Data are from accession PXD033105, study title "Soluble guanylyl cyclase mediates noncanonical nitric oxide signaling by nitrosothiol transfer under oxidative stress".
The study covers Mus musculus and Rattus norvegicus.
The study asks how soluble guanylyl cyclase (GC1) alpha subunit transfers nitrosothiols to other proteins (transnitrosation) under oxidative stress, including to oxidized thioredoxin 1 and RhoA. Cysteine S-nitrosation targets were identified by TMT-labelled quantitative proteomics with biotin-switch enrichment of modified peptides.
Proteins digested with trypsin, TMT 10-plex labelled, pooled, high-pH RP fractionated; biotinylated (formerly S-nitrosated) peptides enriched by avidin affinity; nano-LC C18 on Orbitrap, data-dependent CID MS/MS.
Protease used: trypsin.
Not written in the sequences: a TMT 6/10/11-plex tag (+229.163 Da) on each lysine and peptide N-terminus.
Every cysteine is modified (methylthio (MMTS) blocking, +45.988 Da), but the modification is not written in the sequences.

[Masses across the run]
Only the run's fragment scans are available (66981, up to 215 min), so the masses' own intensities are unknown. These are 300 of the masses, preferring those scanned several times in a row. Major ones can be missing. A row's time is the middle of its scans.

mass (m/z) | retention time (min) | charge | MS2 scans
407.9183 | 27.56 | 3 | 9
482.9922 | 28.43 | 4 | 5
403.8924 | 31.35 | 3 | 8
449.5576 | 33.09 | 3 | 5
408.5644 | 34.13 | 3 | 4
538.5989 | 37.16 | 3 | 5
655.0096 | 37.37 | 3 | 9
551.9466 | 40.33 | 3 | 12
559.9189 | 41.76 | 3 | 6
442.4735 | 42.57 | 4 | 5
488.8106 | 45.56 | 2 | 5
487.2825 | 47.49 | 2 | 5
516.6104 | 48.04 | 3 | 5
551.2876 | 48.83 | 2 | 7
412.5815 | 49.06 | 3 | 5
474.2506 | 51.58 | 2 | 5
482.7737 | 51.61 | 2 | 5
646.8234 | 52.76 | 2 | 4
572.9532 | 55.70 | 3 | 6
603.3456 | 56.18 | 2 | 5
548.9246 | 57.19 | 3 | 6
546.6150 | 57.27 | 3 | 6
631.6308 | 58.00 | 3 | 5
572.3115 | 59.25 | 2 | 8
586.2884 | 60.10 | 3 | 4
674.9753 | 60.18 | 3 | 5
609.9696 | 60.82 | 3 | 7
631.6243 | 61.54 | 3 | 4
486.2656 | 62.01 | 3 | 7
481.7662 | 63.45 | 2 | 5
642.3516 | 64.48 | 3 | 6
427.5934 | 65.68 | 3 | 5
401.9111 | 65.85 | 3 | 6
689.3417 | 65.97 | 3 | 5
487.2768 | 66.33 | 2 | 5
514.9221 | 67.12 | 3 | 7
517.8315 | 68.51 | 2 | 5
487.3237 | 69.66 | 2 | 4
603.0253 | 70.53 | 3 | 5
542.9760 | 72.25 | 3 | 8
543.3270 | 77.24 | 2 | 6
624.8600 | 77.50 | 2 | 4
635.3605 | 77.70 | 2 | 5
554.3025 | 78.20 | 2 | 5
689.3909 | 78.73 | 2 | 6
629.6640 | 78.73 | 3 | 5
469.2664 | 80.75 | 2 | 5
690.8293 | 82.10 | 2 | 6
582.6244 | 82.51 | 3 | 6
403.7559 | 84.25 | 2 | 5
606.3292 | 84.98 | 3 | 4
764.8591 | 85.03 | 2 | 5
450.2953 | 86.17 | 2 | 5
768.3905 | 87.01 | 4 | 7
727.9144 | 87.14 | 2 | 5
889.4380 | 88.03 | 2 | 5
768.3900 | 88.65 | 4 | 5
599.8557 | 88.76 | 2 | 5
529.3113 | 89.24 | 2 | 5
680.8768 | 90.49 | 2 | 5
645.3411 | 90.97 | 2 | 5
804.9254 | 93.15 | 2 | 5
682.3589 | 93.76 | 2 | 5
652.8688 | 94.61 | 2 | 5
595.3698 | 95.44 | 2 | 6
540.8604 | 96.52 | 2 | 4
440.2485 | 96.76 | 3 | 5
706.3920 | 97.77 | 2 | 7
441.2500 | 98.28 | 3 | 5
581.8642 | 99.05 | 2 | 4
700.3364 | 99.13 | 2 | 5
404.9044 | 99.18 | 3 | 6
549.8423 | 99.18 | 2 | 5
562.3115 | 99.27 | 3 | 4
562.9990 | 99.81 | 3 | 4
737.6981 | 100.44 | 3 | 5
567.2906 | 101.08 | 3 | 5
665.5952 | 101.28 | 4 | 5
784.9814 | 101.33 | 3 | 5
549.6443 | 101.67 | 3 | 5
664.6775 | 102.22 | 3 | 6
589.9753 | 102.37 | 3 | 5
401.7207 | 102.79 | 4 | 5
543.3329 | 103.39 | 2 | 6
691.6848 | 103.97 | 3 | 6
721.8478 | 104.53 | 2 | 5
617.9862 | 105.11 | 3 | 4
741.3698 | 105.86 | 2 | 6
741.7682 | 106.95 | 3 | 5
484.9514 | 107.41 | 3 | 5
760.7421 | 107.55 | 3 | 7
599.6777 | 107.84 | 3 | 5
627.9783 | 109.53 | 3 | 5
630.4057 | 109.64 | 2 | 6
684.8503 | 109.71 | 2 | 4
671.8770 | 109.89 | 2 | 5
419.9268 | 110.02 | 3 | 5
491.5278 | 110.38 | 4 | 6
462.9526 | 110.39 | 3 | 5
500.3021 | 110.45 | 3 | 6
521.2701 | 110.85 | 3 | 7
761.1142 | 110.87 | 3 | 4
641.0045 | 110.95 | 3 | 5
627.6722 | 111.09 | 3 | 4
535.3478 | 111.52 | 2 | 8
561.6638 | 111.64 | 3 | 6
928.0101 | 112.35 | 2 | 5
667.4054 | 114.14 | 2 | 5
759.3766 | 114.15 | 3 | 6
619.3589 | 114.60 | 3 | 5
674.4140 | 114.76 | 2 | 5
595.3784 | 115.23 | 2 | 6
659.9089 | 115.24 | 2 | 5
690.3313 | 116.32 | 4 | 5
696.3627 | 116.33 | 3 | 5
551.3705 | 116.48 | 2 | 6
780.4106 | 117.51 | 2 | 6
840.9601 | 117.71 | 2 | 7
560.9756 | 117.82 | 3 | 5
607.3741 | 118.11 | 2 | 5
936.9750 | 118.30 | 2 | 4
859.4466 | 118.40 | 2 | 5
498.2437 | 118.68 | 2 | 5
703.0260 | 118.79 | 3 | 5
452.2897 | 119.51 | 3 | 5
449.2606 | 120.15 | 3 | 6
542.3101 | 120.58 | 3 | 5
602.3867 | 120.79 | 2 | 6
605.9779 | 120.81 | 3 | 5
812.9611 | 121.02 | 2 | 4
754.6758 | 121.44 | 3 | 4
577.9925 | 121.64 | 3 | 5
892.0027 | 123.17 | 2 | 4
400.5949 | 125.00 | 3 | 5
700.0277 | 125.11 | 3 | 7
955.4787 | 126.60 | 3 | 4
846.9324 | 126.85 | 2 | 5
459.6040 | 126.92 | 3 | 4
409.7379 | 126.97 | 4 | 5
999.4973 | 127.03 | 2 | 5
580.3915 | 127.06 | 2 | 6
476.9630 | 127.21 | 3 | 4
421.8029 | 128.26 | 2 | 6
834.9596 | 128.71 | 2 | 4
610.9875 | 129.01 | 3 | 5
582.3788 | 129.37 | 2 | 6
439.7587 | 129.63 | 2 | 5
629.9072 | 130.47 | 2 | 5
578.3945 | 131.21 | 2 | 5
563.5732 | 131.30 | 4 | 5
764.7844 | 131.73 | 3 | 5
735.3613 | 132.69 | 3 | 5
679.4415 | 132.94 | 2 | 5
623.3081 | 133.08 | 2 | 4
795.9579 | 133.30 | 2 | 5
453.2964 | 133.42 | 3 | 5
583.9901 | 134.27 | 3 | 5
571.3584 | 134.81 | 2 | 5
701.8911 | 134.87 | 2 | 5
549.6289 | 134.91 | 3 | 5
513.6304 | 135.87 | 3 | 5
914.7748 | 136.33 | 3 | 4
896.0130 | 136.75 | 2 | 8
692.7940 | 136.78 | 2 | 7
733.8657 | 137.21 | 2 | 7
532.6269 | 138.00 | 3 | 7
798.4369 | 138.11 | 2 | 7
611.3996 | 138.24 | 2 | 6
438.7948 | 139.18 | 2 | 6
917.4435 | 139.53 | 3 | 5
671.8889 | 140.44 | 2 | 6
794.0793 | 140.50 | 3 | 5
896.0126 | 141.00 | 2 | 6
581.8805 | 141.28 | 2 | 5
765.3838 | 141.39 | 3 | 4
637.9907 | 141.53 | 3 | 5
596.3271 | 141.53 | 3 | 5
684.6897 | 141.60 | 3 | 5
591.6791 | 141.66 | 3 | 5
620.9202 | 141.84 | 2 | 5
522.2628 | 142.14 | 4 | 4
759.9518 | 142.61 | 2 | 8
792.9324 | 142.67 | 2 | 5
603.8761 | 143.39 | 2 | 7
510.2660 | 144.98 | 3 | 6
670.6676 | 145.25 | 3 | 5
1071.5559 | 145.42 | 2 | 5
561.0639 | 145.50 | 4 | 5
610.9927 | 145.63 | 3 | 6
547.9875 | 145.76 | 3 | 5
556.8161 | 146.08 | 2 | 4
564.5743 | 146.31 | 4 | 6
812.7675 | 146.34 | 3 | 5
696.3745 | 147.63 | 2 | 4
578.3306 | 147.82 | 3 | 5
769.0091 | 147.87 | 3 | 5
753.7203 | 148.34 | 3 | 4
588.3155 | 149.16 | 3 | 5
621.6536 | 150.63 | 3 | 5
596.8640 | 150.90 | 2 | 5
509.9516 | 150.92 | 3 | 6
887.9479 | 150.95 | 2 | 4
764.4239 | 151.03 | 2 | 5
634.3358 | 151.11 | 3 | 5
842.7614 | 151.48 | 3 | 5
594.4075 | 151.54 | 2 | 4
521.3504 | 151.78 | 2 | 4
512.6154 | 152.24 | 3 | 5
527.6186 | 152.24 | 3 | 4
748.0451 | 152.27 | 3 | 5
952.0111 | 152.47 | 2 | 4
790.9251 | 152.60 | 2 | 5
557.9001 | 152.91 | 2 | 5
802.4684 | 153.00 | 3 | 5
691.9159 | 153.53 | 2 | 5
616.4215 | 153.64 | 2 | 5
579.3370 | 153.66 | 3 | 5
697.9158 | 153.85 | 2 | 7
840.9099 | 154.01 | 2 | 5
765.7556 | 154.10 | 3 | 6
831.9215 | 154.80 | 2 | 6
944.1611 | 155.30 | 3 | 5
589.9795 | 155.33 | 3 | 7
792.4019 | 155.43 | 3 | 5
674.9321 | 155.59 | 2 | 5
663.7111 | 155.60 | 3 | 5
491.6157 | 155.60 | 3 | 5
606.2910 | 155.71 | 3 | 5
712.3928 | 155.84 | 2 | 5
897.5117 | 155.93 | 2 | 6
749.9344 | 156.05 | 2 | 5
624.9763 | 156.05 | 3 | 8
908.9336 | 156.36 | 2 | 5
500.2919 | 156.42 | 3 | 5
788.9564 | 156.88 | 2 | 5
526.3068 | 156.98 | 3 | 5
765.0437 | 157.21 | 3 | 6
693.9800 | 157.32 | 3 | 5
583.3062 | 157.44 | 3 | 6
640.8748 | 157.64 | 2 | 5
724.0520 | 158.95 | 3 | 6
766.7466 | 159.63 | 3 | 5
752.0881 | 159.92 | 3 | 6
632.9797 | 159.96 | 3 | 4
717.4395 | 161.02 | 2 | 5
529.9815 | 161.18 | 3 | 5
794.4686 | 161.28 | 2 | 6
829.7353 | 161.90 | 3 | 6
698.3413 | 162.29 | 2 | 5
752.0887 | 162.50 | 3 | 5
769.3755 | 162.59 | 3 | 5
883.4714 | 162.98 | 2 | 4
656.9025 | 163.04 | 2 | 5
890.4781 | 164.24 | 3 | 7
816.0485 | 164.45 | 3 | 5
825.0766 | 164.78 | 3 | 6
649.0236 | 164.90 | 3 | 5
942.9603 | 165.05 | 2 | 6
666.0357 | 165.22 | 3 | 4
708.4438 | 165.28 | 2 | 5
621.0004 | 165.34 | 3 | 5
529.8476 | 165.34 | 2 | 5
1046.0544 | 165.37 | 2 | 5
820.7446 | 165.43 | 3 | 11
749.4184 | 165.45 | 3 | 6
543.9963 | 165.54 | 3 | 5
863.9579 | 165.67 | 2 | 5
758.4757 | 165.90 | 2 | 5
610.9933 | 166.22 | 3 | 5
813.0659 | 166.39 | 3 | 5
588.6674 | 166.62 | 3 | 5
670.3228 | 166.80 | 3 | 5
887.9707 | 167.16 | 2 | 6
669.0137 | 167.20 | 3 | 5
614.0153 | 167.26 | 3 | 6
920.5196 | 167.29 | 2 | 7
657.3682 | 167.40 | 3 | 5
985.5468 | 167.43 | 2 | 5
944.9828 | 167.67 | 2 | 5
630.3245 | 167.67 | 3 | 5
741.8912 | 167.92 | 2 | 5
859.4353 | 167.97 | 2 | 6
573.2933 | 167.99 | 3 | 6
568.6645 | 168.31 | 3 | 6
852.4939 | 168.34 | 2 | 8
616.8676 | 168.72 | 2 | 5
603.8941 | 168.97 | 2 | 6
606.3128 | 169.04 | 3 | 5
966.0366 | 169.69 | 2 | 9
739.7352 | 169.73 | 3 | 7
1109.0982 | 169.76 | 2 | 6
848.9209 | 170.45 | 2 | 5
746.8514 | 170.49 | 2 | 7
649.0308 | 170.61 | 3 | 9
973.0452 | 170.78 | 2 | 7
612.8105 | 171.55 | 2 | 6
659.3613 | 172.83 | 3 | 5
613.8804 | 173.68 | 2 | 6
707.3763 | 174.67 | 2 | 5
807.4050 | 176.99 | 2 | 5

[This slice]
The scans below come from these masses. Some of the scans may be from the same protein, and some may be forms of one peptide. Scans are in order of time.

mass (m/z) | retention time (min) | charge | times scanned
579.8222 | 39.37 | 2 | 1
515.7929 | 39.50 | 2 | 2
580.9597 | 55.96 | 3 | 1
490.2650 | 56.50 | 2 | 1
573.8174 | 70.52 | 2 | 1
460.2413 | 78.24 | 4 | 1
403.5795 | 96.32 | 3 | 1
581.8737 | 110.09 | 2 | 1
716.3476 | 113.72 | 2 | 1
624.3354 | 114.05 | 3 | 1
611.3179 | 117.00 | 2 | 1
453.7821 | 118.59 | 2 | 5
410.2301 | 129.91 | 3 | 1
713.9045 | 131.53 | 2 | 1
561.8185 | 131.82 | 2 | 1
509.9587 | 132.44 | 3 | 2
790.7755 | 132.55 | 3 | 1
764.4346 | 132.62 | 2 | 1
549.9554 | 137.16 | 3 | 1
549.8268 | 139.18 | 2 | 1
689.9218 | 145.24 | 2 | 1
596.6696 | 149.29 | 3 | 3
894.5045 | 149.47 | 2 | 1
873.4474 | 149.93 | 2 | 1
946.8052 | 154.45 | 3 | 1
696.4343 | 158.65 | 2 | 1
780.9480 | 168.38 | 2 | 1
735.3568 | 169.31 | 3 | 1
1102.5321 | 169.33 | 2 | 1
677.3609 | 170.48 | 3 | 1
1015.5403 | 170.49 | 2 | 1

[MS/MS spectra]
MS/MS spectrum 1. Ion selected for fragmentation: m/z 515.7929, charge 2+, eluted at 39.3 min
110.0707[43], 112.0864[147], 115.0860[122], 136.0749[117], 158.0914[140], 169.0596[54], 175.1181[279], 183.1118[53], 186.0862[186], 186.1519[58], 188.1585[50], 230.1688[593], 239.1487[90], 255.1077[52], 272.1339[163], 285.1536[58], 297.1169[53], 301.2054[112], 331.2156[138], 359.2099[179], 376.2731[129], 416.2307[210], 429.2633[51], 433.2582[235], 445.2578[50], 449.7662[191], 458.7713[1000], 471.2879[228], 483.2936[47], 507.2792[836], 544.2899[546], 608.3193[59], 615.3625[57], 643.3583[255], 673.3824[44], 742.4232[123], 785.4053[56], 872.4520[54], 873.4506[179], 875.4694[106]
Fragment annotation: b1 (359.21), b2 (416.23), b3 (544.29), b4 (643.36), b5 (742.42), b6²⁺ (449.77), y2-NH3 (272.13), a1 (331.22), a4 (615.36), prec-NH3²⁺ (507.28), int(GQV) (285.15), imm(R-NH3) (112.09), cleaved tag (230.17)
Shortlist: {"EGQVVRN": "probable"}
Protein: Small ribosomal subunit protein mS26 (Mrps26, Q9EPJ3, Rattus norvegicus)

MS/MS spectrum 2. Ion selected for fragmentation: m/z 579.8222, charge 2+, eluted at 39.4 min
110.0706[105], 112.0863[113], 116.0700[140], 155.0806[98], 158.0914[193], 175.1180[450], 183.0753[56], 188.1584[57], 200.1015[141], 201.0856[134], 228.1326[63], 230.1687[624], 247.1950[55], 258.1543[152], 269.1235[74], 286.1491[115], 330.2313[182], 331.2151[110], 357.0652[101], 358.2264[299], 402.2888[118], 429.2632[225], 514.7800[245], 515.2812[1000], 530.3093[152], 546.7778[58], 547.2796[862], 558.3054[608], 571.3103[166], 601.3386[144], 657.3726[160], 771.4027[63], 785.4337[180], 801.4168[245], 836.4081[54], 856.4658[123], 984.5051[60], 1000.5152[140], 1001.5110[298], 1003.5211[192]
Fragment annotation: y1 (175.12), y5 (601.34), y7 (801.42), b1 (358.23), b2 (429.26), b3 (558.31), b4 (657.37), b5 (785.43), b6 (856.47), y1-NH3 (158.09), y2-NH3 (286.15), a1 (330.23), a3 (530.31), prec-NH3²⁺ (571.31), imm(R-NH3) (112.09), cleaved tag (230.17)
Shortlist: {"QAEVQAQR": "confident"}
Protein: Small ribosomal subunit protein mS26 (Mrps26, Q9EPJ3, Rattus norvegicus)

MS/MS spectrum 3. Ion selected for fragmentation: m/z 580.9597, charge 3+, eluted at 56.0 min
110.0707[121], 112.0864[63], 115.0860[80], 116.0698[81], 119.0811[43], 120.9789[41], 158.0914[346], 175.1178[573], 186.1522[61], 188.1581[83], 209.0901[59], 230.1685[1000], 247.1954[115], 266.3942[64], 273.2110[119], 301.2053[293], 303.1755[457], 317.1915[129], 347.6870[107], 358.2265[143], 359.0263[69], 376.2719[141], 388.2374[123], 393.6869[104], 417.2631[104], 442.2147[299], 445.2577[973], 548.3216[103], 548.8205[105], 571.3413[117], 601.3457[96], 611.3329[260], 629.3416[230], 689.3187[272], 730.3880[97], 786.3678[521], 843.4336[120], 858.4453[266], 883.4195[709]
Fragment annotation: y1 (175.12), y3 (303.18), y7 (689.32), y8 (786.37), y8²⁺ (393.69), y9 (883.42), y9²⁺ (442.21), b1 (301.21), b2 (388.24), b3 (445.26), b5 (629.34), b6 (730.39), b7 (858.45), y1-NH3 (158.09), b5-H2O (611.33), a1 (273.21), a3 (417.26), a5 (601.35), imm(R-NH3) (112.09), cleaved tag (230.17)
Shortlist: {"ASGPSTQPPPSSDGAR": "confident"}
Protein: Inactive phospholipid phosphatase 7 (Plpp7, Q5FVJ3, Rattus norvegicus)

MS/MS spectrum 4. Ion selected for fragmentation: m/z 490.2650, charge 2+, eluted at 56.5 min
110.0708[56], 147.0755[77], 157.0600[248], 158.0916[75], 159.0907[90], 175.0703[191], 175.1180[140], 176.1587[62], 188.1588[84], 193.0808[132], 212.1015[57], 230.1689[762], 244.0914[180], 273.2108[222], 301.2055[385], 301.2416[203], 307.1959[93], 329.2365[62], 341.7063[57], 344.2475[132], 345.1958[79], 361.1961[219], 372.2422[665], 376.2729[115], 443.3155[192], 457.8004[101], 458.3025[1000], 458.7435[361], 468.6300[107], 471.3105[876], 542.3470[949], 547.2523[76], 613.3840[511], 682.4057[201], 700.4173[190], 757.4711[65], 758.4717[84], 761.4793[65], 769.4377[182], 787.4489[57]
Fragment annotation: y2 (193.08), b1 (301.21), b2 (372.24), b3 (471.31), b4 (542.35), b5 (613.38), b6 (700.42), b7 (787.45), y2-H2O (175.07), b6-H2O (682.41), b7-H2O (769.44), a1 (273.21), a2 (344.25), a3 (443.32), cleaved tag (230.17)
Shortlist: {"AAVAASSSS": "confident"}
Protein: AT-rich interactive domain-containing protein 1B (Arid1b, E9Q4N7, Mus musculus) (or a close relative)

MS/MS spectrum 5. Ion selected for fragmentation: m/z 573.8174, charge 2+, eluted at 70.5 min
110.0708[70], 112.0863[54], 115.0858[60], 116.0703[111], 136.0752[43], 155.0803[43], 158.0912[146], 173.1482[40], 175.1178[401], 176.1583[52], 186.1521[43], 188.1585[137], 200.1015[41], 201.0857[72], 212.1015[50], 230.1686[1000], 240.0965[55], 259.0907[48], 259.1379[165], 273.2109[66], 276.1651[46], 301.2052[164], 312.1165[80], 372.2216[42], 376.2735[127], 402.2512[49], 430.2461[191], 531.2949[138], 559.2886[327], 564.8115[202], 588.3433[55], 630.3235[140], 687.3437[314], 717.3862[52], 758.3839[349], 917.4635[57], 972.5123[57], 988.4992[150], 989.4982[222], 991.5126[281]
Fragment annotation: y1 (175.12), y2 (276.17), y6 (588.34), y7 (717.39), b1 (301.21), b2 (430.25), b3 (559.29), b4 (630.32), b5 (687.34), b6 (758.38), b8 (972.51), y1-NH3 (158.09), y2-NH3 (259.14), y3-NH3 (372.22), a1 (273.21), a2 (402.25), a3 (531.29), prec-H2O²⁺ (564.81), int(AGA) (200.10), int(EA) (201.09), int(EE) (259.09), imm(R-NH3) (112.09), cleaved tag (230.17)
Shortlist: {"AEEAGALTR": "confident"}
Protein: Ribosome biogenesis protein BOP1 (Bop1, Q562C2, Rattus norvegicus)

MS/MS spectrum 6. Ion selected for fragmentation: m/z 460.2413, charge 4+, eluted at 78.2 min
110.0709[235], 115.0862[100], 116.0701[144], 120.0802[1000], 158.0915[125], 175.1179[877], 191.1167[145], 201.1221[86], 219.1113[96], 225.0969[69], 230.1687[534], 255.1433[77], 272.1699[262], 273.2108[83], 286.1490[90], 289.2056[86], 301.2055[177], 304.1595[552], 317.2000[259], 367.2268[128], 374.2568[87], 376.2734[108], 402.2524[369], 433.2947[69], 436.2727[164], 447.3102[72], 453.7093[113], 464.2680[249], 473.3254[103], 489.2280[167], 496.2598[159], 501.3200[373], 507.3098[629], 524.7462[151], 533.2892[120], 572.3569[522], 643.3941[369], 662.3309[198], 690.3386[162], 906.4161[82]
Fragment annotation: y1 (175.12), y2 (272.17), y4 (496.26), y6 (690.34), y8 (906.42), y8²⁺ (453.71), y9²⁺ (489.23), y10²⁺ (524.75), b1 (301.21), b2 (402.25), b3 (501.32), b4 (572.36), b5 (643.39), y1-NH3 (158.09), y2-NH3 (255.14), a1 (273.21), a2 (374.26), a3 (473.33), int(AF-CO) (191.12), int(TV) (201.12), int(AF) (219.11), int(HS) (225.10), imm(H) (110.07), imm(F) (120.08), cleaved tag (230.17)
Shortlist: {"ATVAAFAASEGHSHPR": "confident"}
Protein: Protein lin-7 homolog C (Lin7c, Q792I0, Rattus norvegicus) (or a close relative)

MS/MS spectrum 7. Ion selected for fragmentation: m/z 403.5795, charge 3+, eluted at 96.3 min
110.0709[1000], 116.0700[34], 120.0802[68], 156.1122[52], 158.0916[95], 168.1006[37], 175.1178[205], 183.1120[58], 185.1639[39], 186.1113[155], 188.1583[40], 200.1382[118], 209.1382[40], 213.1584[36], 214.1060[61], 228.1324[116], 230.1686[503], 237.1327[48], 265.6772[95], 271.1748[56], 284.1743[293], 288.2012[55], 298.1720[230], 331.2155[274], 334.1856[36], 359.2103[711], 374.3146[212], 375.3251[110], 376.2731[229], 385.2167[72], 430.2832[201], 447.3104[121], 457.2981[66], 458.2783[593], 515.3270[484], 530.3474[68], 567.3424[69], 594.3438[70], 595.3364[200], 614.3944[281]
Fragment annotation: y1 (175.12), y2 (288.20), y4 (515.33), y5 (614.39), b1 (359.21), b2 (458.28), b3 (595.34), b3²⁺ (298.17), y1-NH3 (158.09), y2-NH3 (271.17), y3-NH3 (385.22), a1 (331.22), a2 (430.28), a3 (567.34), int(VL-CO) (185.16), int(LN-CO) (200.14), int(VH-CO) (209.14), int(VL) (213.16), int(LN) (228.13), int(VH) (237.13), imm(H) (110.07), cleaved tag (230.17)
Shortlist: {"EVHVLNLR": "confident"}
Protein: Transforming growth factor beta receptor type 3 (Tgfbr3, P26342, Rattus norvegicus)

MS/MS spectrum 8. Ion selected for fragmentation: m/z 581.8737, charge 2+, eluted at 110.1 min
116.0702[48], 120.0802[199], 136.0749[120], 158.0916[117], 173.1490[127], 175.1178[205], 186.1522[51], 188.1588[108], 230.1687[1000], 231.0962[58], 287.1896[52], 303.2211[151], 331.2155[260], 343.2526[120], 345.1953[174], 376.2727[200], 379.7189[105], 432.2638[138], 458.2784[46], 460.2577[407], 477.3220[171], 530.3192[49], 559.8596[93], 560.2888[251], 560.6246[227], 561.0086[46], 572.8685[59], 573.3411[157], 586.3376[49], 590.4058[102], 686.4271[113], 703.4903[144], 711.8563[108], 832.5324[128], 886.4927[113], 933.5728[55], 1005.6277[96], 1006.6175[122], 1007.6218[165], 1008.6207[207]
Fragment annotation: no assignments
Shortlist: no peptide assigned

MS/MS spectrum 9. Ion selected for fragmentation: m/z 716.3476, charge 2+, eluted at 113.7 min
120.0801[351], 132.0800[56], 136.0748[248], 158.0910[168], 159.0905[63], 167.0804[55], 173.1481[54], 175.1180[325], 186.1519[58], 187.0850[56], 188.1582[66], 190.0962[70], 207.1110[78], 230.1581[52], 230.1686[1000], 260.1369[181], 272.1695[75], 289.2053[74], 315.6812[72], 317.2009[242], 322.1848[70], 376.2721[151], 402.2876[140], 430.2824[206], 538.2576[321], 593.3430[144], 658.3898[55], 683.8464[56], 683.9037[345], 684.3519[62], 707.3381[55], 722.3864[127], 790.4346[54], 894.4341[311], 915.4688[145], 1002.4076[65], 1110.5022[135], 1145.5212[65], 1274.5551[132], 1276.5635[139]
Fragment annotation: y1 (175.12), y2 (322.18), y4 (538.26), y8 (1002.41), b1 (317.20), b2 (430.28), b3 (593.34), b4 (722.39), b6 (894.43), b8 (1110.50), y1-NH3 (158.09), a1 (289.21), a2 (402.29), prec-H2O²⁺ (707.34), imm(F) (120.08), imm(Y) (136.07), cleaved tag (230.17)
Shortlist: {"SIYEGDESFR": "confident"}
Protein: RWD domain-containing protein 4 (Rwdd4, Q569B7, Rattus norvegicus)

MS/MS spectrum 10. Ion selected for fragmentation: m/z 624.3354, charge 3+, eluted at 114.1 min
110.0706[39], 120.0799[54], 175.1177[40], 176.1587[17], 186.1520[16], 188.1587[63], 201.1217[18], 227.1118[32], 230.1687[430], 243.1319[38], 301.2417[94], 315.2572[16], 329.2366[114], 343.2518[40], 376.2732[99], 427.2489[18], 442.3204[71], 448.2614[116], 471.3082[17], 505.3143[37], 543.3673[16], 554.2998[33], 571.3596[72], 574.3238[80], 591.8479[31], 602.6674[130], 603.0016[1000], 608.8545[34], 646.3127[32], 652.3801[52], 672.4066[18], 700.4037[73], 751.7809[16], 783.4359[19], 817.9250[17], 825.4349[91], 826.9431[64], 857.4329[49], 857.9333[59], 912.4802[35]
Fragment annotation: y1 (376.27), y2 (505.31), y3 (652.38), y5²⁺ (448.26), b1 (329.24), b2 (442.32), b3 (571.36), b4 (700.40), b5-CH4SO (783.44), b6-CH4SO (912.48), a1 (301.24), a3 (543.37), a4 (672.41), prec-CH4SO³⁺ (603.00), imm(F) (120.08), cleaved tag (230.17)
Shortlist: {"VLEEM(ox)ESRFEK": "confident"}
Protein: Protein lin-7 homolog C (Lin7c, Q792I0, Rattus norvegicus)

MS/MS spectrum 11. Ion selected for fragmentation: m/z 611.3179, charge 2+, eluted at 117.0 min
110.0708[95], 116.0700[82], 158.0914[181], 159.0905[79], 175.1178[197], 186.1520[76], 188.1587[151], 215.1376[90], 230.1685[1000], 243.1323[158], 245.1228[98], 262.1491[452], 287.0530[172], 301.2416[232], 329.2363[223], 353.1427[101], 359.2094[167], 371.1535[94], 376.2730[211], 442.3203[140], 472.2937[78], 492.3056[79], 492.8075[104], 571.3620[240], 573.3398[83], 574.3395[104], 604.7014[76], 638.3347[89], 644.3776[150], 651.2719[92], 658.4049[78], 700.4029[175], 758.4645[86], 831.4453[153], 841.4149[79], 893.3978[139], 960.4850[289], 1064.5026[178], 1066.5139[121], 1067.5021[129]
Relative to scan 10, the neutral mass is about 649.36 Da lighter. Shared peaks include scan 10's b1, b2, b3 and b4.
Fragment annotation: y1 (175.12), y2 (262.15), y5 (651.27), y7 (893.40), b1 (329.24), b2 (442.32), b3 (571.36), b4 (700.40), b5 (831.45), b6 (960.49), y1-NH3 (158.09), y2-NH3 (245.12), a1 (301.24), int(LE-CO) (215.14), int(LE) (243.13), cleaved tag (230.17)
Shortlist: {"VLEEMESR": "confident"}
Protein: Protein lin-7 homolog C (Lin7c, Q792I0, Rattus norvegicus)

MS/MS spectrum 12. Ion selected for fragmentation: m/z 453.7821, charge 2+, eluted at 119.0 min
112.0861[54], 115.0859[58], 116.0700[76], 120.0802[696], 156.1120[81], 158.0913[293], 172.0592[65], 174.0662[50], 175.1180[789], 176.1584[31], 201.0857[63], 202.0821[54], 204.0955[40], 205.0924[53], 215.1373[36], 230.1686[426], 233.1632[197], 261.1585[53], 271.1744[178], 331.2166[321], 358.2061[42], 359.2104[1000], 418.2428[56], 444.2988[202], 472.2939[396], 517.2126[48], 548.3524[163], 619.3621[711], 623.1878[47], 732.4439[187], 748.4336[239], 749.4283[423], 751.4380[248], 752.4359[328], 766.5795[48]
Fragment annotation: no assignments
Shortlist: none found

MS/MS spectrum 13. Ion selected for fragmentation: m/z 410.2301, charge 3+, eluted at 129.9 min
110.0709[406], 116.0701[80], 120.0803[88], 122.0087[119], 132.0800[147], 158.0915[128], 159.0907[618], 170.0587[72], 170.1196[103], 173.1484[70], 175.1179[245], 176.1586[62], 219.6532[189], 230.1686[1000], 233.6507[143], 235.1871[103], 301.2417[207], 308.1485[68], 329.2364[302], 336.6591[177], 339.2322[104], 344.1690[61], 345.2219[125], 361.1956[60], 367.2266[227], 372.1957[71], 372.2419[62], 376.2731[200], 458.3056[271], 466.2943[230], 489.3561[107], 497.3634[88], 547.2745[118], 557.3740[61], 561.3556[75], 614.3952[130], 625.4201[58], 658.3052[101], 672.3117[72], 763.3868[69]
Fragment annotation: y1 (175.12), y3 (345.22), y4 (458.31), y5 (557.37), y6 (614.40), y7 (763.39), b1 (329.24), b2 (466.29), b2²⁺ (233.65), b3²⁺ (308.15), b4 (672.31), b4²⁺ (336.66), y1-NH3 (158.09), a1 (301.24), imm(H) (110.07), cleaved tag (230.17)
Shortlist: {"VHCGVLGLR": "confident"}
Protein: Adenylate cyclase type 6 (Adcy6, Q03343, Rattus norvegicus) (or a close relative)

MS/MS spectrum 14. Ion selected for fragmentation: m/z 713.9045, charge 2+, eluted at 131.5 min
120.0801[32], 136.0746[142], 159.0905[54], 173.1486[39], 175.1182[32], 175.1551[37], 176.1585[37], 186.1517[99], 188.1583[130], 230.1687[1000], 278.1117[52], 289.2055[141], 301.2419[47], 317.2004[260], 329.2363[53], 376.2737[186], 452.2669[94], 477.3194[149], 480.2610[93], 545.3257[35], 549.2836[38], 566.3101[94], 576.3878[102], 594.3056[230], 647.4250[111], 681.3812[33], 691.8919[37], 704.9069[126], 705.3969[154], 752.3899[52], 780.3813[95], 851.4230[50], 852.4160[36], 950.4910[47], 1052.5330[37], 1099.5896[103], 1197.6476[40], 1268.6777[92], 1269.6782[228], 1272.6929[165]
Fragment annotation: y1 (376.27), y2 (477.32), y3 (576.39), y4 (647.43), b1 (317.20), b2 (480.26), b3 (594.31), b4 (780.38), b5 (851.42), b6 (950.49), a1 (289.21), a2 (452.27), a3 (566.31), a4 (752.39), prec-H2O²⁺ (704.91), prec-NH3²⁺ (705.40), int(YN) (278.11), imm(Y) (136.07), imm(W) (159.09), cleaved tag (230.17)
Shortlist: {"SYNWAVTK": "confident"}
Protein: Small ribosomal subunit protein mS26 (Mrps26, Q9EPJ3, Rattus norvegicus)

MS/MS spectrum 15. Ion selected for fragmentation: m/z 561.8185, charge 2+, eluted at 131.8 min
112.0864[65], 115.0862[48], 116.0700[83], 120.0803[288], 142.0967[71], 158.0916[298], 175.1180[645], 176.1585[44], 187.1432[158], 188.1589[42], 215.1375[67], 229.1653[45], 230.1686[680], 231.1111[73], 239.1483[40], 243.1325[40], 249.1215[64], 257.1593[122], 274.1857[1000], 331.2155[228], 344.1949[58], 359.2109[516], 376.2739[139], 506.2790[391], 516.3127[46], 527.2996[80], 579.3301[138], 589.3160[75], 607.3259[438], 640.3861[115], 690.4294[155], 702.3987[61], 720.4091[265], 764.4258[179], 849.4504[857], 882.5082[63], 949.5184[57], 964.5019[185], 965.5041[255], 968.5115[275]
Fragment annotation: y1 (175.12), y2 (274.19), y4 (516.31), y6 (764.43), b1 (359.21), b2 (506.28), b3 (607.33), b4 (720.41), b5 (849.45), y1-NH3 (158.09), y2-NH3 (257.16), b3-H2O (589.32), b4-H2O (702.40), a1 (331.22), a3 (579.33), int(TL-CO) (187.14), int(TL) (215.14), int(FT-H2O) (231.11), int(LE) (243.13), int(FT) (249.12), imm(R-NH3) (112.09), imm(F) (120.08), cleaved tag (230.17)
Shortlist: {"EFTLEVR": "confident"}
Protein: Small ribosomal subunit protein mS26 (Mrps26, Q9EPJ3, Rattus norvegicus)

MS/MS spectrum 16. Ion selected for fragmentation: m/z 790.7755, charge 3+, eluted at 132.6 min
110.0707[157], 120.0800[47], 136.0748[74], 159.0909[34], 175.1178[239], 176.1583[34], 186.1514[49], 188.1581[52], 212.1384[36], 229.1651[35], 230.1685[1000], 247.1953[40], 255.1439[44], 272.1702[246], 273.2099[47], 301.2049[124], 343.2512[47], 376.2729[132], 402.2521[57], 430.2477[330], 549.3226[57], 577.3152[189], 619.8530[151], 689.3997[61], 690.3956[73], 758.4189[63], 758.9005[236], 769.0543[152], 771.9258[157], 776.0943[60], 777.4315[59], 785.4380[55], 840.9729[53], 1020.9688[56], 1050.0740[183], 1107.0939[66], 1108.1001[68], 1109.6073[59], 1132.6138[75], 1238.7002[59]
Fragment annotation: y1 (175.12), y2 (272.17), y9 (1238.70), y9²⁺ (619.85), b1 (301.20), b2 (430.25), b3 (577.32), b4 (690.40), b5 (777.43), b8 (1132.61), b15²⁺ (1050.07), y2-NH3 (255.14), a1 (273.21), a2 (402.25), a3 (549.32), imm(F) (120.08), cleaved tag (230.17)
Shortlist: {"AEFLSLNQPPKGTQEPR": "confident"}
Protein: Inactive phospholipid phosphatase 7 (Plpp7, Q5FVJ3, Rattus norvegicus)

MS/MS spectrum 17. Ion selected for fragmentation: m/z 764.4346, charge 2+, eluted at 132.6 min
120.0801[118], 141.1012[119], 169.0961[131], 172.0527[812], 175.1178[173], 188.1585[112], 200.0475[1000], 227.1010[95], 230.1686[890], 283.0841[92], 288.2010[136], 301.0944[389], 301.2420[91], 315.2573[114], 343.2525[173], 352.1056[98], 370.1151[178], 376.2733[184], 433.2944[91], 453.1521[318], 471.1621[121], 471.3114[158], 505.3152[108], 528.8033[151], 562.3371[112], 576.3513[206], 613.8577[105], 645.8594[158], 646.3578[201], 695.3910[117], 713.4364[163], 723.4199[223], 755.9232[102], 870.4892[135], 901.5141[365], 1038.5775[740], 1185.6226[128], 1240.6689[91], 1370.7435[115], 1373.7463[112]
Fragment annotation: y1 (175.12), y2 (288.20), y10 (1185.62), b1 (343.25), b2 (471.31), b4 (713.44), b9 (1240.67), a1 (315.26), prec-NH3²⁺ (755.92), cleaved tag (230.17)
Shortlist: {"LQLEAQAQELR": "probable"}
Protein: Small ribosomal subunit protein mS26 (Mrps26, Q9EPJ3, Rattus norvegicus)

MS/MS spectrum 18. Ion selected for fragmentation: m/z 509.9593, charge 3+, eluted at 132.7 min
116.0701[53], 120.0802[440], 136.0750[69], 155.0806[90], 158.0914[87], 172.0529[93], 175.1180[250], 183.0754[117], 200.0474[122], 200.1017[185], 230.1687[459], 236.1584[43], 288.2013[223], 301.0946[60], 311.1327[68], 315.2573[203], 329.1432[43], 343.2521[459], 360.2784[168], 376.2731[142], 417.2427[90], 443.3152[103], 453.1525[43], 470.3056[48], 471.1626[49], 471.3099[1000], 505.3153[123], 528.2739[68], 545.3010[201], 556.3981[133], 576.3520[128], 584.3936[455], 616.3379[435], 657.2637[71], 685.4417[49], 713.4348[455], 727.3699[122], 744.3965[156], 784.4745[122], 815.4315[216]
The same neutral mass as scan 17, at another charge and at about the same time. Recurring here: scan 17's b1, b2, b4, y1 and y2.
Fragment annotation: y1 (175.12), y2 (288.20), y3 (417.24), y4 (545.30), y5 (616.34), y6 (744.40), y7 (815.43), b1 (343.25), b2 (471.31), b3 (584.39), b4 (713.43), b5 (784.47), y1-NH3 (158.09), y4-NH3 (528.27), y6-NH3 (727.37), a1 (315.26), a2 (443.32), a3 (556.40), a4 (685.44), int(AQ) (200.10), int(EAQ-H2O) (311.13), int(EAQ) (329.14), cleaved tag (230.17)
Shortlist: {"LQLEAQAQELR": "confident"}
Protein: Small ribosomal subunit protein mS26 (Mrps26, Q9EPJ3, Rattus norvegicus)

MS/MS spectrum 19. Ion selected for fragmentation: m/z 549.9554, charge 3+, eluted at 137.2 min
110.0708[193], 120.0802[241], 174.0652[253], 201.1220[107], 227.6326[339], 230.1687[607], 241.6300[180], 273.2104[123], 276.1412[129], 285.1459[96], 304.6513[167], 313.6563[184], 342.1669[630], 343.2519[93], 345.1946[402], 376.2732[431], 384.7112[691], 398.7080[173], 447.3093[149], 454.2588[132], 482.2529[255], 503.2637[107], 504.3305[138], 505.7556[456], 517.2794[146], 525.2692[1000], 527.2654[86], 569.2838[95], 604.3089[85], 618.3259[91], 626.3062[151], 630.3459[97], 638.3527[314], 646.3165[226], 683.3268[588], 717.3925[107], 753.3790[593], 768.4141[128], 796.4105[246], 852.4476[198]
Fragment annotation: y1 (376.27), y2 (525.27), y3 (638.35), y4 (753.38), y5 (852.45), b1 (345.19), b2 (482.25), b2²⁺ (241.63), b3 (569.28), b3²⁺ (285.15), b4 (626.31), b4²⁺ (313.66), b5 (683.33), b5²⁺ (342.17), b6 (796.41), b6²⁺ (398.71), b8²⁺ (505.76), y7-NH3²⁺ (503.26), b3-H2O²⁺ (276.14), b4-H2O²⁺ (304.65), a2 (454.26), a6 (768.41), imm(H) (110.07), cleaved tag (230.17)
Shortlist: {"DHSGGIVDICK": "confident"}
Protein: Endoribonuclease LACTB2 (Lactb2, Q561R9, Rattus norvegicus)

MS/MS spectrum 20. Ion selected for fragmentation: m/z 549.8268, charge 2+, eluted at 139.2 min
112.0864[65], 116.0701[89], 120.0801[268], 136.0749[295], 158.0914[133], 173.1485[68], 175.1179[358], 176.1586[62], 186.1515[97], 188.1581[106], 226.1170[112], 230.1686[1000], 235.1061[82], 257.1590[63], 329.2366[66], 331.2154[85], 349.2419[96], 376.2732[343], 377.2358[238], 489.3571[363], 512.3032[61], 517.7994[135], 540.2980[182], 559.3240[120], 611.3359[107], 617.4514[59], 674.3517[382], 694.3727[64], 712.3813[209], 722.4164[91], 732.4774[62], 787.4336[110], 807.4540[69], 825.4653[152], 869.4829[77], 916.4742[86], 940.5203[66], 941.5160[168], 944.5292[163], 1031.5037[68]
Fragment annotation: y1 (175.12), y6 (722.42), b1 (377.24), b2 (540.30), b3 (611.34), b4 (712.38), b5 (825.47), y1-NH3 (158.09), y2-NH3 (257.16), b4-H2O (694.37), b5-H2O (807.45), a1 (349.24), a2 (512.30), imm(R-NH3) (112.09), imm(F) (120.08), imm(Y) (136.07), cleaved tag (230.17)
Shortlist: {"FYATLVR": "probable", "FYATIVR": "unlikely"}
The I/L forms fit the peaks equally well.
Protein: AT-rich interactive domain-containing protein 1B (Arid1b, E9Q4N7, Mus musculus) (or a close relative)

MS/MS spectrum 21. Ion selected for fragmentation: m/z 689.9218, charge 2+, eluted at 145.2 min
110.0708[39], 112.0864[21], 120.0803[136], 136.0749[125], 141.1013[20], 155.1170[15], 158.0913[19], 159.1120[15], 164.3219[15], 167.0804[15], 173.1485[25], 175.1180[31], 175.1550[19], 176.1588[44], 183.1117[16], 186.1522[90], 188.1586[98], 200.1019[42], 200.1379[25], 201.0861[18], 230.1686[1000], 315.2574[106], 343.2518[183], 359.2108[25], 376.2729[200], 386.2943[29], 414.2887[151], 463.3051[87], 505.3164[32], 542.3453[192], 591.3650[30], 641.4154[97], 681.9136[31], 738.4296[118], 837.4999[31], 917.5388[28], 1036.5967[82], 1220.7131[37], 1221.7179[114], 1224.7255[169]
Fragment annotation: y1 (376.27), y2 (463.31), y3 (591.37), y4 (738.43), y5 (837.50), y7 (1036.60), b1 (343.25), b2 (414.29), b3 (542.35), b4 (641.42), a1 (315.26), a2 (386.29), int(AQ) (200.10), imm(F) (120.08), cleaved tag (230.17)
Shortlist: {"LAQVFQSK": "confident"}
Protein: Adenylate cyclase type 6 (Adcy6, Q03343, Rattus norvegicus)

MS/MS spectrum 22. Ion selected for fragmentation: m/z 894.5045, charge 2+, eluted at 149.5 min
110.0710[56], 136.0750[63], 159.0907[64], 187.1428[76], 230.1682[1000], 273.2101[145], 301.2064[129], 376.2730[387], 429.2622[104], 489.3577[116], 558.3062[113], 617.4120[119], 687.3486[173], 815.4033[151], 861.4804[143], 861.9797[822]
Fragment annotation: y1 (376.27), y2 (489.36), y3 (617.41), b1 (301.21), b2 (429.26), b3 (558.31), b4 (687.35), b5 (815.40), a1 (273.21), imm(W) (159.09), cleaved tag (230.17)
Shortlist: {"AQEEQAWVQLK": "confident"}
Protein: Small ribosomal subunit protein mS26 (Mrps26, Q9EPJ3, Rattus norvegicus)

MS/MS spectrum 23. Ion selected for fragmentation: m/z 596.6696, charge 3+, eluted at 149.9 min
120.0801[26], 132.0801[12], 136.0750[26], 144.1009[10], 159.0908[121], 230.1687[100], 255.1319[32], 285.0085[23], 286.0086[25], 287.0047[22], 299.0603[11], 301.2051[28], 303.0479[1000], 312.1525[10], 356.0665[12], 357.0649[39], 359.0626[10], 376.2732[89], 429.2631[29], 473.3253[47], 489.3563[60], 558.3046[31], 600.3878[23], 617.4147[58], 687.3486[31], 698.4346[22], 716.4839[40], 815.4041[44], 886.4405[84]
The same neutral mass as scan 22, at another charge and at about the same time. The peaks in common include that scan's b1, b2, b3, b4, b5, y1, y2 and y3.
Fragment annotation: y1 (376.27), y2 (489.36), y3 (617.41), y4 (716.48), b1 (301.21), b2 (429.26), b3 (558.30), b4 (687.35), b5 (815.40), b6 (886.44), y3-NH3 (600.39), imm(W) (159.09), cleaved tag (230.17)
Shortlist: {"AQEEQAWVQLK": "confident"}
Protein: Small ribosomal subunit protein mS26 (Mrps26, Q9EPJ3, Rattus norvegicus)

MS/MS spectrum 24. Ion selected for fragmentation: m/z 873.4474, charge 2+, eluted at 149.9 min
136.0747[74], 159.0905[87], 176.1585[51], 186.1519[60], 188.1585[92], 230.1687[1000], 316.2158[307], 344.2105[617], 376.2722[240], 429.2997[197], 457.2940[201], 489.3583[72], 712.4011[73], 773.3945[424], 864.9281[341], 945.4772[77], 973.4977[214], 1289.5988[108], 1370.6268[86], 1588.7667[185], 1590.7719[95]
Fragment annotation: y1 (376.27), y2 (489.36), y6 (973.50), y9 (1289.60), b1 (344.21), b2 (457.29), b5 (773.39), b7 (945.48), b10 (1370.63), a1 (316.22), a2 (429.30), prec-NH3²⁺ (864.93), imm(Y) (136.07), cleaved tag (230.17)
Shortlist: {"NISNDATYCIK": "confident"}
Protein: Endoribonuclease LACTB2 (Lactb2, Q561R9, Rattus norvegicus)

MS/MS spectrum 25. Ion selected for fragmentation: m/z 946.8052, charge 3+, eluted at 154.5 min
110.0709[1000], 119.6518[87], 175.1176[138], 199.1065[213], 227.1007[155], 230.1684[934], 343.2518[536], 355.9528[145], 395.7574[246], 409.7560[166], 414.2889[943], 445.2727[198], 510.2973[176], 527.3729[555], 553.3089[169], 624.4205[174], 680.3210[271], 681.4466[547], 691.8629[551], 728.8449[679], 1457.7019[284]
Fragment annotation: y1 (175.12), y11²⁺ (680.32), y12²⁺ (728.84), b1 (343.25), b2 (414.29), b3 (527.37), b4 (624.42), b5 (681.45), b6²⁺ (409.76), b7²⁺ (445.27), b9²⁺ (553.31), b11²⁺ (691.86), int(PT) (199.11), int(PE) (227.10), imm(H) (110.07), cleaved tag (230.17)
Shortlist: {"LALPGHAESYNPPPEYLPTEEER": "confident"}
Protein: Ribosome biogenesis protein BOP1 (Bop1, Q562C2, Rattus norvegicus)

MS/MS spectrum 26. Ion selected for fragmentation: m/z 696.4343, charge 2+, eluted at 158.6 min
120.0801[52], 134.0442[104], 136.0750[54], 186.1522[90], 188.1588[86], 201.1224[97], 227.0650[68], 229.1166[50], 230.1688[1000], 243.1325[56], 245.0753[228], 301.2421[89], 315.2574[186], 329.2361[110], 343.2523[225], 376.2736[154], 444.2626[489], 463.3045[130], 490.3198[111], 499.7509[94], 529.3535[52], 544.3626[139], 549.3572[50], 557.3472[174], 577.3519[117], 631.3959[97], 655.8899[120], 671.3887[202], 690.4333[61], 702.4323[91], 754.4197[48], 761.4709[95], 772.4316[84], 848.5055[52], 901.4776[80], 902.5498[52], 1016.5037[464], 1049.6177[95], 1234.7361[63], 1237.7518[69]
Fragment annotation: y1 (376.27), y3 (544.36), y4 (631.40), y5 (702.43), y7 (902.55), y8 (1049.62), b1 (343.25), b2 (490.32), b3 (577.35), b4 (690.43), b5 (761.47), b6 (848.51), a1 (315.26), a3 (549.36), imm(F) (120.08), cleaved tag (230.17)
Shortlist: {"IFSIASPAK": "confident"}
Protein: Endoribonuclease LACTB2 (Lactb2, Q561R9, Rattus norvegicus)

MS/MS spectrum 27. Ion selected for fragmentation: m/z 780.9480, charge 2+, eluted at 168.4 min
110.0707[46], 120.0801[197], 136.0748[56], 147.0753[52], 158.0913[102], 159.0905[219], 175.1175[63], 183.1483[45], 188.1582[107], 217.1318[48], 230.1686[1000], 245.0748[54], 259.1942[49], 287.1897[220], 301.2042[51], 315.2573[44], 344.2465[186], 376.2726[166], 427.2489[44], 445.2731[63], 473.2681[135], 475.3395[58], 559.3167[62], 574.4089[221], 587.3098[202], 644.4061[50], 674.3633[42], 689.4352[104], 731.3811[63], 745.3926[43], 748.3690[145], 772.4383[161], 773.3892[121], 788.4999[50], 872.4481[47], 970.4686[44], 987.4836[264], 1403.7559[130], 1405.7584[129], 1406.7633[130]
Fragment annotation: y1 (376.27), y2 (475.34), y3 (574.41), y4 (689.44), y5 (788.50), b1 (287.19), b2 (473.27), b3 (587.31), b4 (773.39), b5 (872.45), b6 (987.48), a1 (259.19), a2 (445.27), a3 (559.32), a4 (745.39), prec-NH3²⁺ (772.44), imm(W) (159.09), cleaved tag (230.17)
Shortlist: {"GWNWVDVVK": "confident"}
Protein: RWD domain-containing protein 4 (Rwdd4, Q569B7, Rattus norvegicus)

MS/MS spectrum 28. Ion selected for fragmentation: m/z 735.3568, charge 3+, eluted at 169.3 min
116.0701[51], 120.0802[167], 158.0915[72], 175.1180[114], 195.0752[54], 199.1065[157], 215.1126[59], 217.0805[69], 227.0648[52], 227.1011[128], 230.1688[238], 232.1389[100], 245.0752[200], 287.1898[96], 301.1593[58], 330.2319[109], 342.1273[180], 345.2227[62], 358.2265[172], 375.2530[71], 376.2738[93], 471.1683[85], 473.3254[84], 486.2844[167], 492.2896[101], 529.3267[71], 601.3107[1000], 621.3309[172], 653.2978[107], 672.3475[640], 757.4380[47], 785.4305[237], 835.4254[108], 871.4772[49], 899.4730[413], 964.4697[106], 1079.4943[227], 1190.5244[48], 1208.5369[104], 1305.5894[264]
Fragment annotation: y1 (175.12), y2 (232.14), y3 (345.22), y4 (492.29), y5 (621.33), y7 (835.43), y8 (964.47), y9 (1079.49), y10 (1208.54), y11 (1305.59), y11²⁺ (653.30), b1 (287.19), b2 (358.23), b3 (486.28), b4 (601.31), b5 (672.35), b6 (785.43), b7 (899.47), y1-NH3 (158.09), y2-NH3 (215.11), y10-H2O (1190.52), a2 (330.23), a6 (757.44), a7 (871.48), int(PE-CO) (199.11), int(ED-CO) (217.08), int(ED-H2O) (227.06), int(PE) (227.10), int(ED) (245.08), int(PED) (342.13), int(PEDE) (471.17), imm(F) (120.08), cleaved tag (230.17)
Shortlist: {"GAQDALNPEDEVDEFLGR": "confident"}
Protein: Adenylate cyclase type 6 (Adcy6, Q03343, Rattus norvegicus)

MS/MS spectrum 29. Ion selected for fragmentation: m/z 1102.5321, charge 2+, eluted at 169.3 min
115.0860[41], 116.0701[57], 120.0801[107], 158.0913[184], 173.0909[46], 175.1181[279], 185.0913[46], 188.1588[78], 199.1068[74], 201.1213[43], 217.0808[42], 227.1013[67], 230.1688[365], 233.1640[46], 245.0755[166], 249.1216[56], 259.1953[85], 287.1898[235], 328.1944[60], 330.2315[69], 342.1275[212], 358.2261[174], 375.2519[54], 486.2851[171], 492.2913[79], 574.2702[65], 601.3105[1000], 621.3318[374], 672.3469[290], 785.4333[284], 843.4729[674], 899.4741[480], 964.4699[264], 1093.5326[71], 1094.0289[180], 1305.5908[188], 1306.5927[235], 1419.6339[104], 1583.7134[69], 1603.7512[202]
The same neutral mass as scan 28, in a different charge state and at about the same time. Shared peaks include that scan's b5, b6, b7, y1, y4, y5, y8 and y11.
Fragment annotation: y1 (175.12), y4 (492.29), y5 (621.33), y8 (964.47), y11 (1305.59), y12 (1419.63), y14 (1603.75), b1 (287.19), b2 (358.23), b3 (486.29), b4 (601.31), b5 (672.35), b6 (785.43), b7 (899.47), y1-NH3 (158.09), y3-NH3 (328.19), a1 (259.20), a2 (330.23), prec-H2O²⁺ (1093.53), prec-NH3²⁺ (1094.03), int(PE-CO) (199.11), int(ED-CO) (217.08), int(PE) (227.10), int(ED) (245.08), int(PED) (342.13), imm(F) (120.08), cleaved tag (230.17), y11 isotope (1306.59)
Shortlist: {"GAQDALNPEDEVDEFLGR": "confident"}
Protein: Adenylate cyclase type 6 (Adcy6, Q03343, Rattus norvegicus)

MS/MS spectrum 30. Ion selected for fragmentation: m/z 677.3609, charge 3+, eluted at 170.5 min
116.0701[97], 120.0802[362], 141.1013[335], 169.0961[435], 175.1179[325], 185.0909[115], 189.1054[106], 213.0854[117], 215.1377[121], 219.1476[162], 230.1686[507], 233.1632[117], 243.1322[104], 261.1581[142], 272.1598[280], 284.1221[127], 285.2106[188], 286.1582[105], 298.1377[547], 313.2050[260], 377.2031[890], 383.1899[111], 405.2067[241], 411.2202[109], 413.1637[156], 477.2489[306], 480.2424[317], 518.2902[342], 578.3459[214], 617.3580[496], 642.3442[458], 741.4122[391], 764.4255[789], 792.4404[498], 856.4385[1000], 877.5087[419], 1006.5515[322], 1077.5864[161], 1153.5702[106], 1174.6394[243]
Fragment annotation: y1 (175.12), y3 (405.21), y4 (518.29), y5 (617.36), y6 (764.43), y7 (877.51), y8 (1006.55), y9 (1077.59), y10 (1174.64), b1 (377.20), b4 (642.34), b5 (741.41), b6 (856.44), b9 (1153.57), b4-CH4SO (578.35), b6-CH4SO (792.44), int(PA-CO) (141.10), int(PA) (169.10), int(DP-CO) (185.09), int(DP) (213.09), int(LT) (215.14), int(LF-CO) (233.16), int(EL) (243.13), int(LF) (261.16), int(DPA) (284.12), int(PAE) (298.14), int(PAVD) (383.19), int(PAEL) (411.22), int(DPAE) (413.16), int(PPAVD) (480.24), imm(F) (120.08), cleaved tag (230.17)
Shortlist: {"M(ox)PPAVDPAELFVLTER": "confident"}
Protein: Small ribosomal subunit protein mS26 (Mrps26, Q9EPJ3, Rattus norvegicus)

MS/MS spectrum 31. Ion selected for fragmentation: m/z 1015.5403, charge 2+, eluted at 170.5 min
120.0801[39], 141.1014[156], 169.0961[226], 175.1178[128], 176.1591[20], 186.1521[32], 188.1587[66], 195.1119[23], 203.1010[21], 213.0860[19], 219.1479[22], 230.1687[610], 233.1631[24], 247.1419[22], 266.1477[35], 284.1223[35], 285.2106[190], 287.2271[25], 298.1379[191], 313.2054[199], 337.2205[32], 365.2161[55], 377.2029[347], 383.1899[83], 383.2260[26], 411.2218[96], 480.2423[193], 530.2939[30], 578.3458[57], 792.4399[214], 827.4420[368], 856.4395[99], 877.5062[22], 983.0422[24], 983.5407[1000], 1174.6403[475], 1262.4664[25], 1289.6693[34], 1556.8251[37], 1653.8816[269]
The same neutral mass as scan 30, at another charge and at about the same time. Recurring here: that scan's b1, b6, y1, y7 and y10.
Fragment annotation: y1 (175.12), y7 (877.51), y10 (1174.64), y11 (1289.67), y14 (1556.83), y15 (1653.88), y15²⁺ (827.44), b1 (377.20), b6 (856.44), y9-H2O²⁺ (530.29), b4-CH4SO (578.35), b6-CH4SO (792.44), prec-CH4SO²⁺ (983.54), int(PPA) (266.15), int(DPA) (284.12), int(PAE) (298.14), int(PPAV) (365.22), int(PAVD) (383.19), int(PAEL) (411.22), int(PPAVD) (480.24), imm(F) (120.08), cleaved tag (230.17)
Shortlist: {"M(ox)PPAVDPAELFVLTER": "probable"}
Protein: Small ribosomal subunit protein mS26 (Mrps26, Q9EPJ3, Rattus norvegicus)

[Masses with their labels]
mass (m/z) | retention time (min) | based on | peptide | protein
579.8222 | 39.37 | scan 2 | QAEVQAQR | Mrps26
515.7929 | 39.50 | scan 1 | EGQVVRN | Mrps26
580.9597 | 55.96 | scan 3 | ASGPSTQPPPSSDGAR | Plpp7
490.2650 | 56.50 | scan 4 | AAVAASSSS | Arid1b (or a close relative)
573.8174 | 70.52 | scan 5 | AEEAGALTR | Bop1
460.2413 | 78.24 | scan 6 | ATVAAFAASEGHSHPR | Lin7c (or a close relative)
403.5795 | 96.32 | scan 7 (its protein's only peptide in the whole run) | EVHVLNLR | Tgfbr3 (rests on one peptide)
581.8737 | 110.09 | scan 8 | unknown | -
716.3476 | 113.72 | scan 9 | SIYEGDESFR | Rwdd4
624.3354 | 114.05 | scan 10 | VLEEM(ox)ESRFEK | Lin7c
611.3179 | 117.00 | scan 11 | VLEEMESR | Lin7c
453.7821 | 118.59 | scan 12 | unknown | -
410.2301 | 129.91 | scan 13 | VHCGVLGLR | Adcy6 (or a close relative)
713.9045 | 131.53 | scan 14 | SYNWAVTK | Mrps26
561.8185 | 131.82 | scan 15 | EFTLEVR | Mrps26
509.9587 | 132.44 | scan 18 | LQLEAQAQELR | Mrps26
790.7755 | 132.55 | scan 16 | AEFLSLNQPPKGTQEPR | Plpp7
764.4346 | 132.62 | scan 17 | LQLEAQAQELR | Mrps26
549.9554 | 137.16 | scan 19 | DHSGGIVDICK | Lactb2
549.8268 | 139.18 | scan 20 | FYATLVR | Arid1b (or a close relative)
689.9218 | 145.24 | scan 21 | LAQVFQSK | Adcy6
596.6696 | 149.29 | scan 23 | AQEEQAWVQLK | Mrps26
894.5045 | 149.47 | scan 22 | AQEEQAWVQLK | Mrps26
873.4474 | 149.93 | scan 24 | NISNDATYCIK | Lactb2
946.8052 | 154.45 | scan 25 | LALPGHAESYNPPPEYLPTEEER | Bop1
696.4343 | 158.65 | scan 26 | IFSIASPAK | Lactb2
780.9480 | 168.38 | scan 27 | GWNWVDVVK | Rwdd4
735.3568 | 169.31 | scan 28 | GAQDALNPEDEVDEFLGR | Adcy6
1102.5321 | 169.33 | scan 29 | GAQDALNPEDEVDEFLGR | Adcy6
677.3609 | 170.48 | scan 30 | M(ox)PPAVDPAELFVLTER | Mrps26
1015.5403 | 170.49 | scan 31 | M(ox)PPAVDPAELFVLTER | Mrps26

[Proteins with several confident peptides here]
- Scans 1, 2, 14, 15, 17, 18, 22, 23, 30 and 31: 7 peptides of Small ribosomal subunit protein mS26 (Mrps26, Q9EPJ3, Rattus norvegicus). These scans cover residues 44-59, 73-79, 124-153 and 186-200 of its 200 residues.
- Scans 3 and 16: 2 peptides of Inactive phospholipid phosphatase 7 (Plpp7, Q5FVJ3, Rattus norvegicus). These scans cover residues 20-36 and 42-57 of its 271 residues.
- Scans 4 and 20: 2 peptides of AT-rich interactive domain-containing protein 1B (Arid1b, E9Q4N7, Mus musculus). These scans cover residues 108-116 and 2168-2174 of its 2306 residues. Each could also come from a close relative.
- Scans 5 and 25: 2 peptides of Ribosome biogenesis protein BOP1 (Bop1, Q562C2, Rattus norvegicus). These scans cover residues 96-104 and 290-312 of its 731 residues.
- Scans 6, 10 and 11: 3 peptides of Protein lin-7 homolog C (Lin7c, Q792I0, Rattus norvegicus). These scans cover residues 77-92 and 177-187 of its 197 residues. 1 of the peptides could also come from a close relative.
- Scans 9 and 27: 2 peptides of RWD domain-containing protein 4 (Rwdd4, Q569B7, Rattus norvegicus). These scans cover residues 16-25 and 169-177 of its 188 residues.
- Scans 13, 21, 28 and 29: 3 peptides of Adenylate cyclase type 6 (Adcy6, Q03343, Rattus norvegicus). These scans cover residues 120-127, 478-486 and 611-628 of its 1166 residues. 1 of the peptides could also come from a close relative.
- Scans 19, 24 and 26: 3 peptides of Endoribonuclease LACTB2 (Lactb2, Q561R9, Rattus norvegicus). These scans cover residues 81-102 and 274-282 of its 288 residues.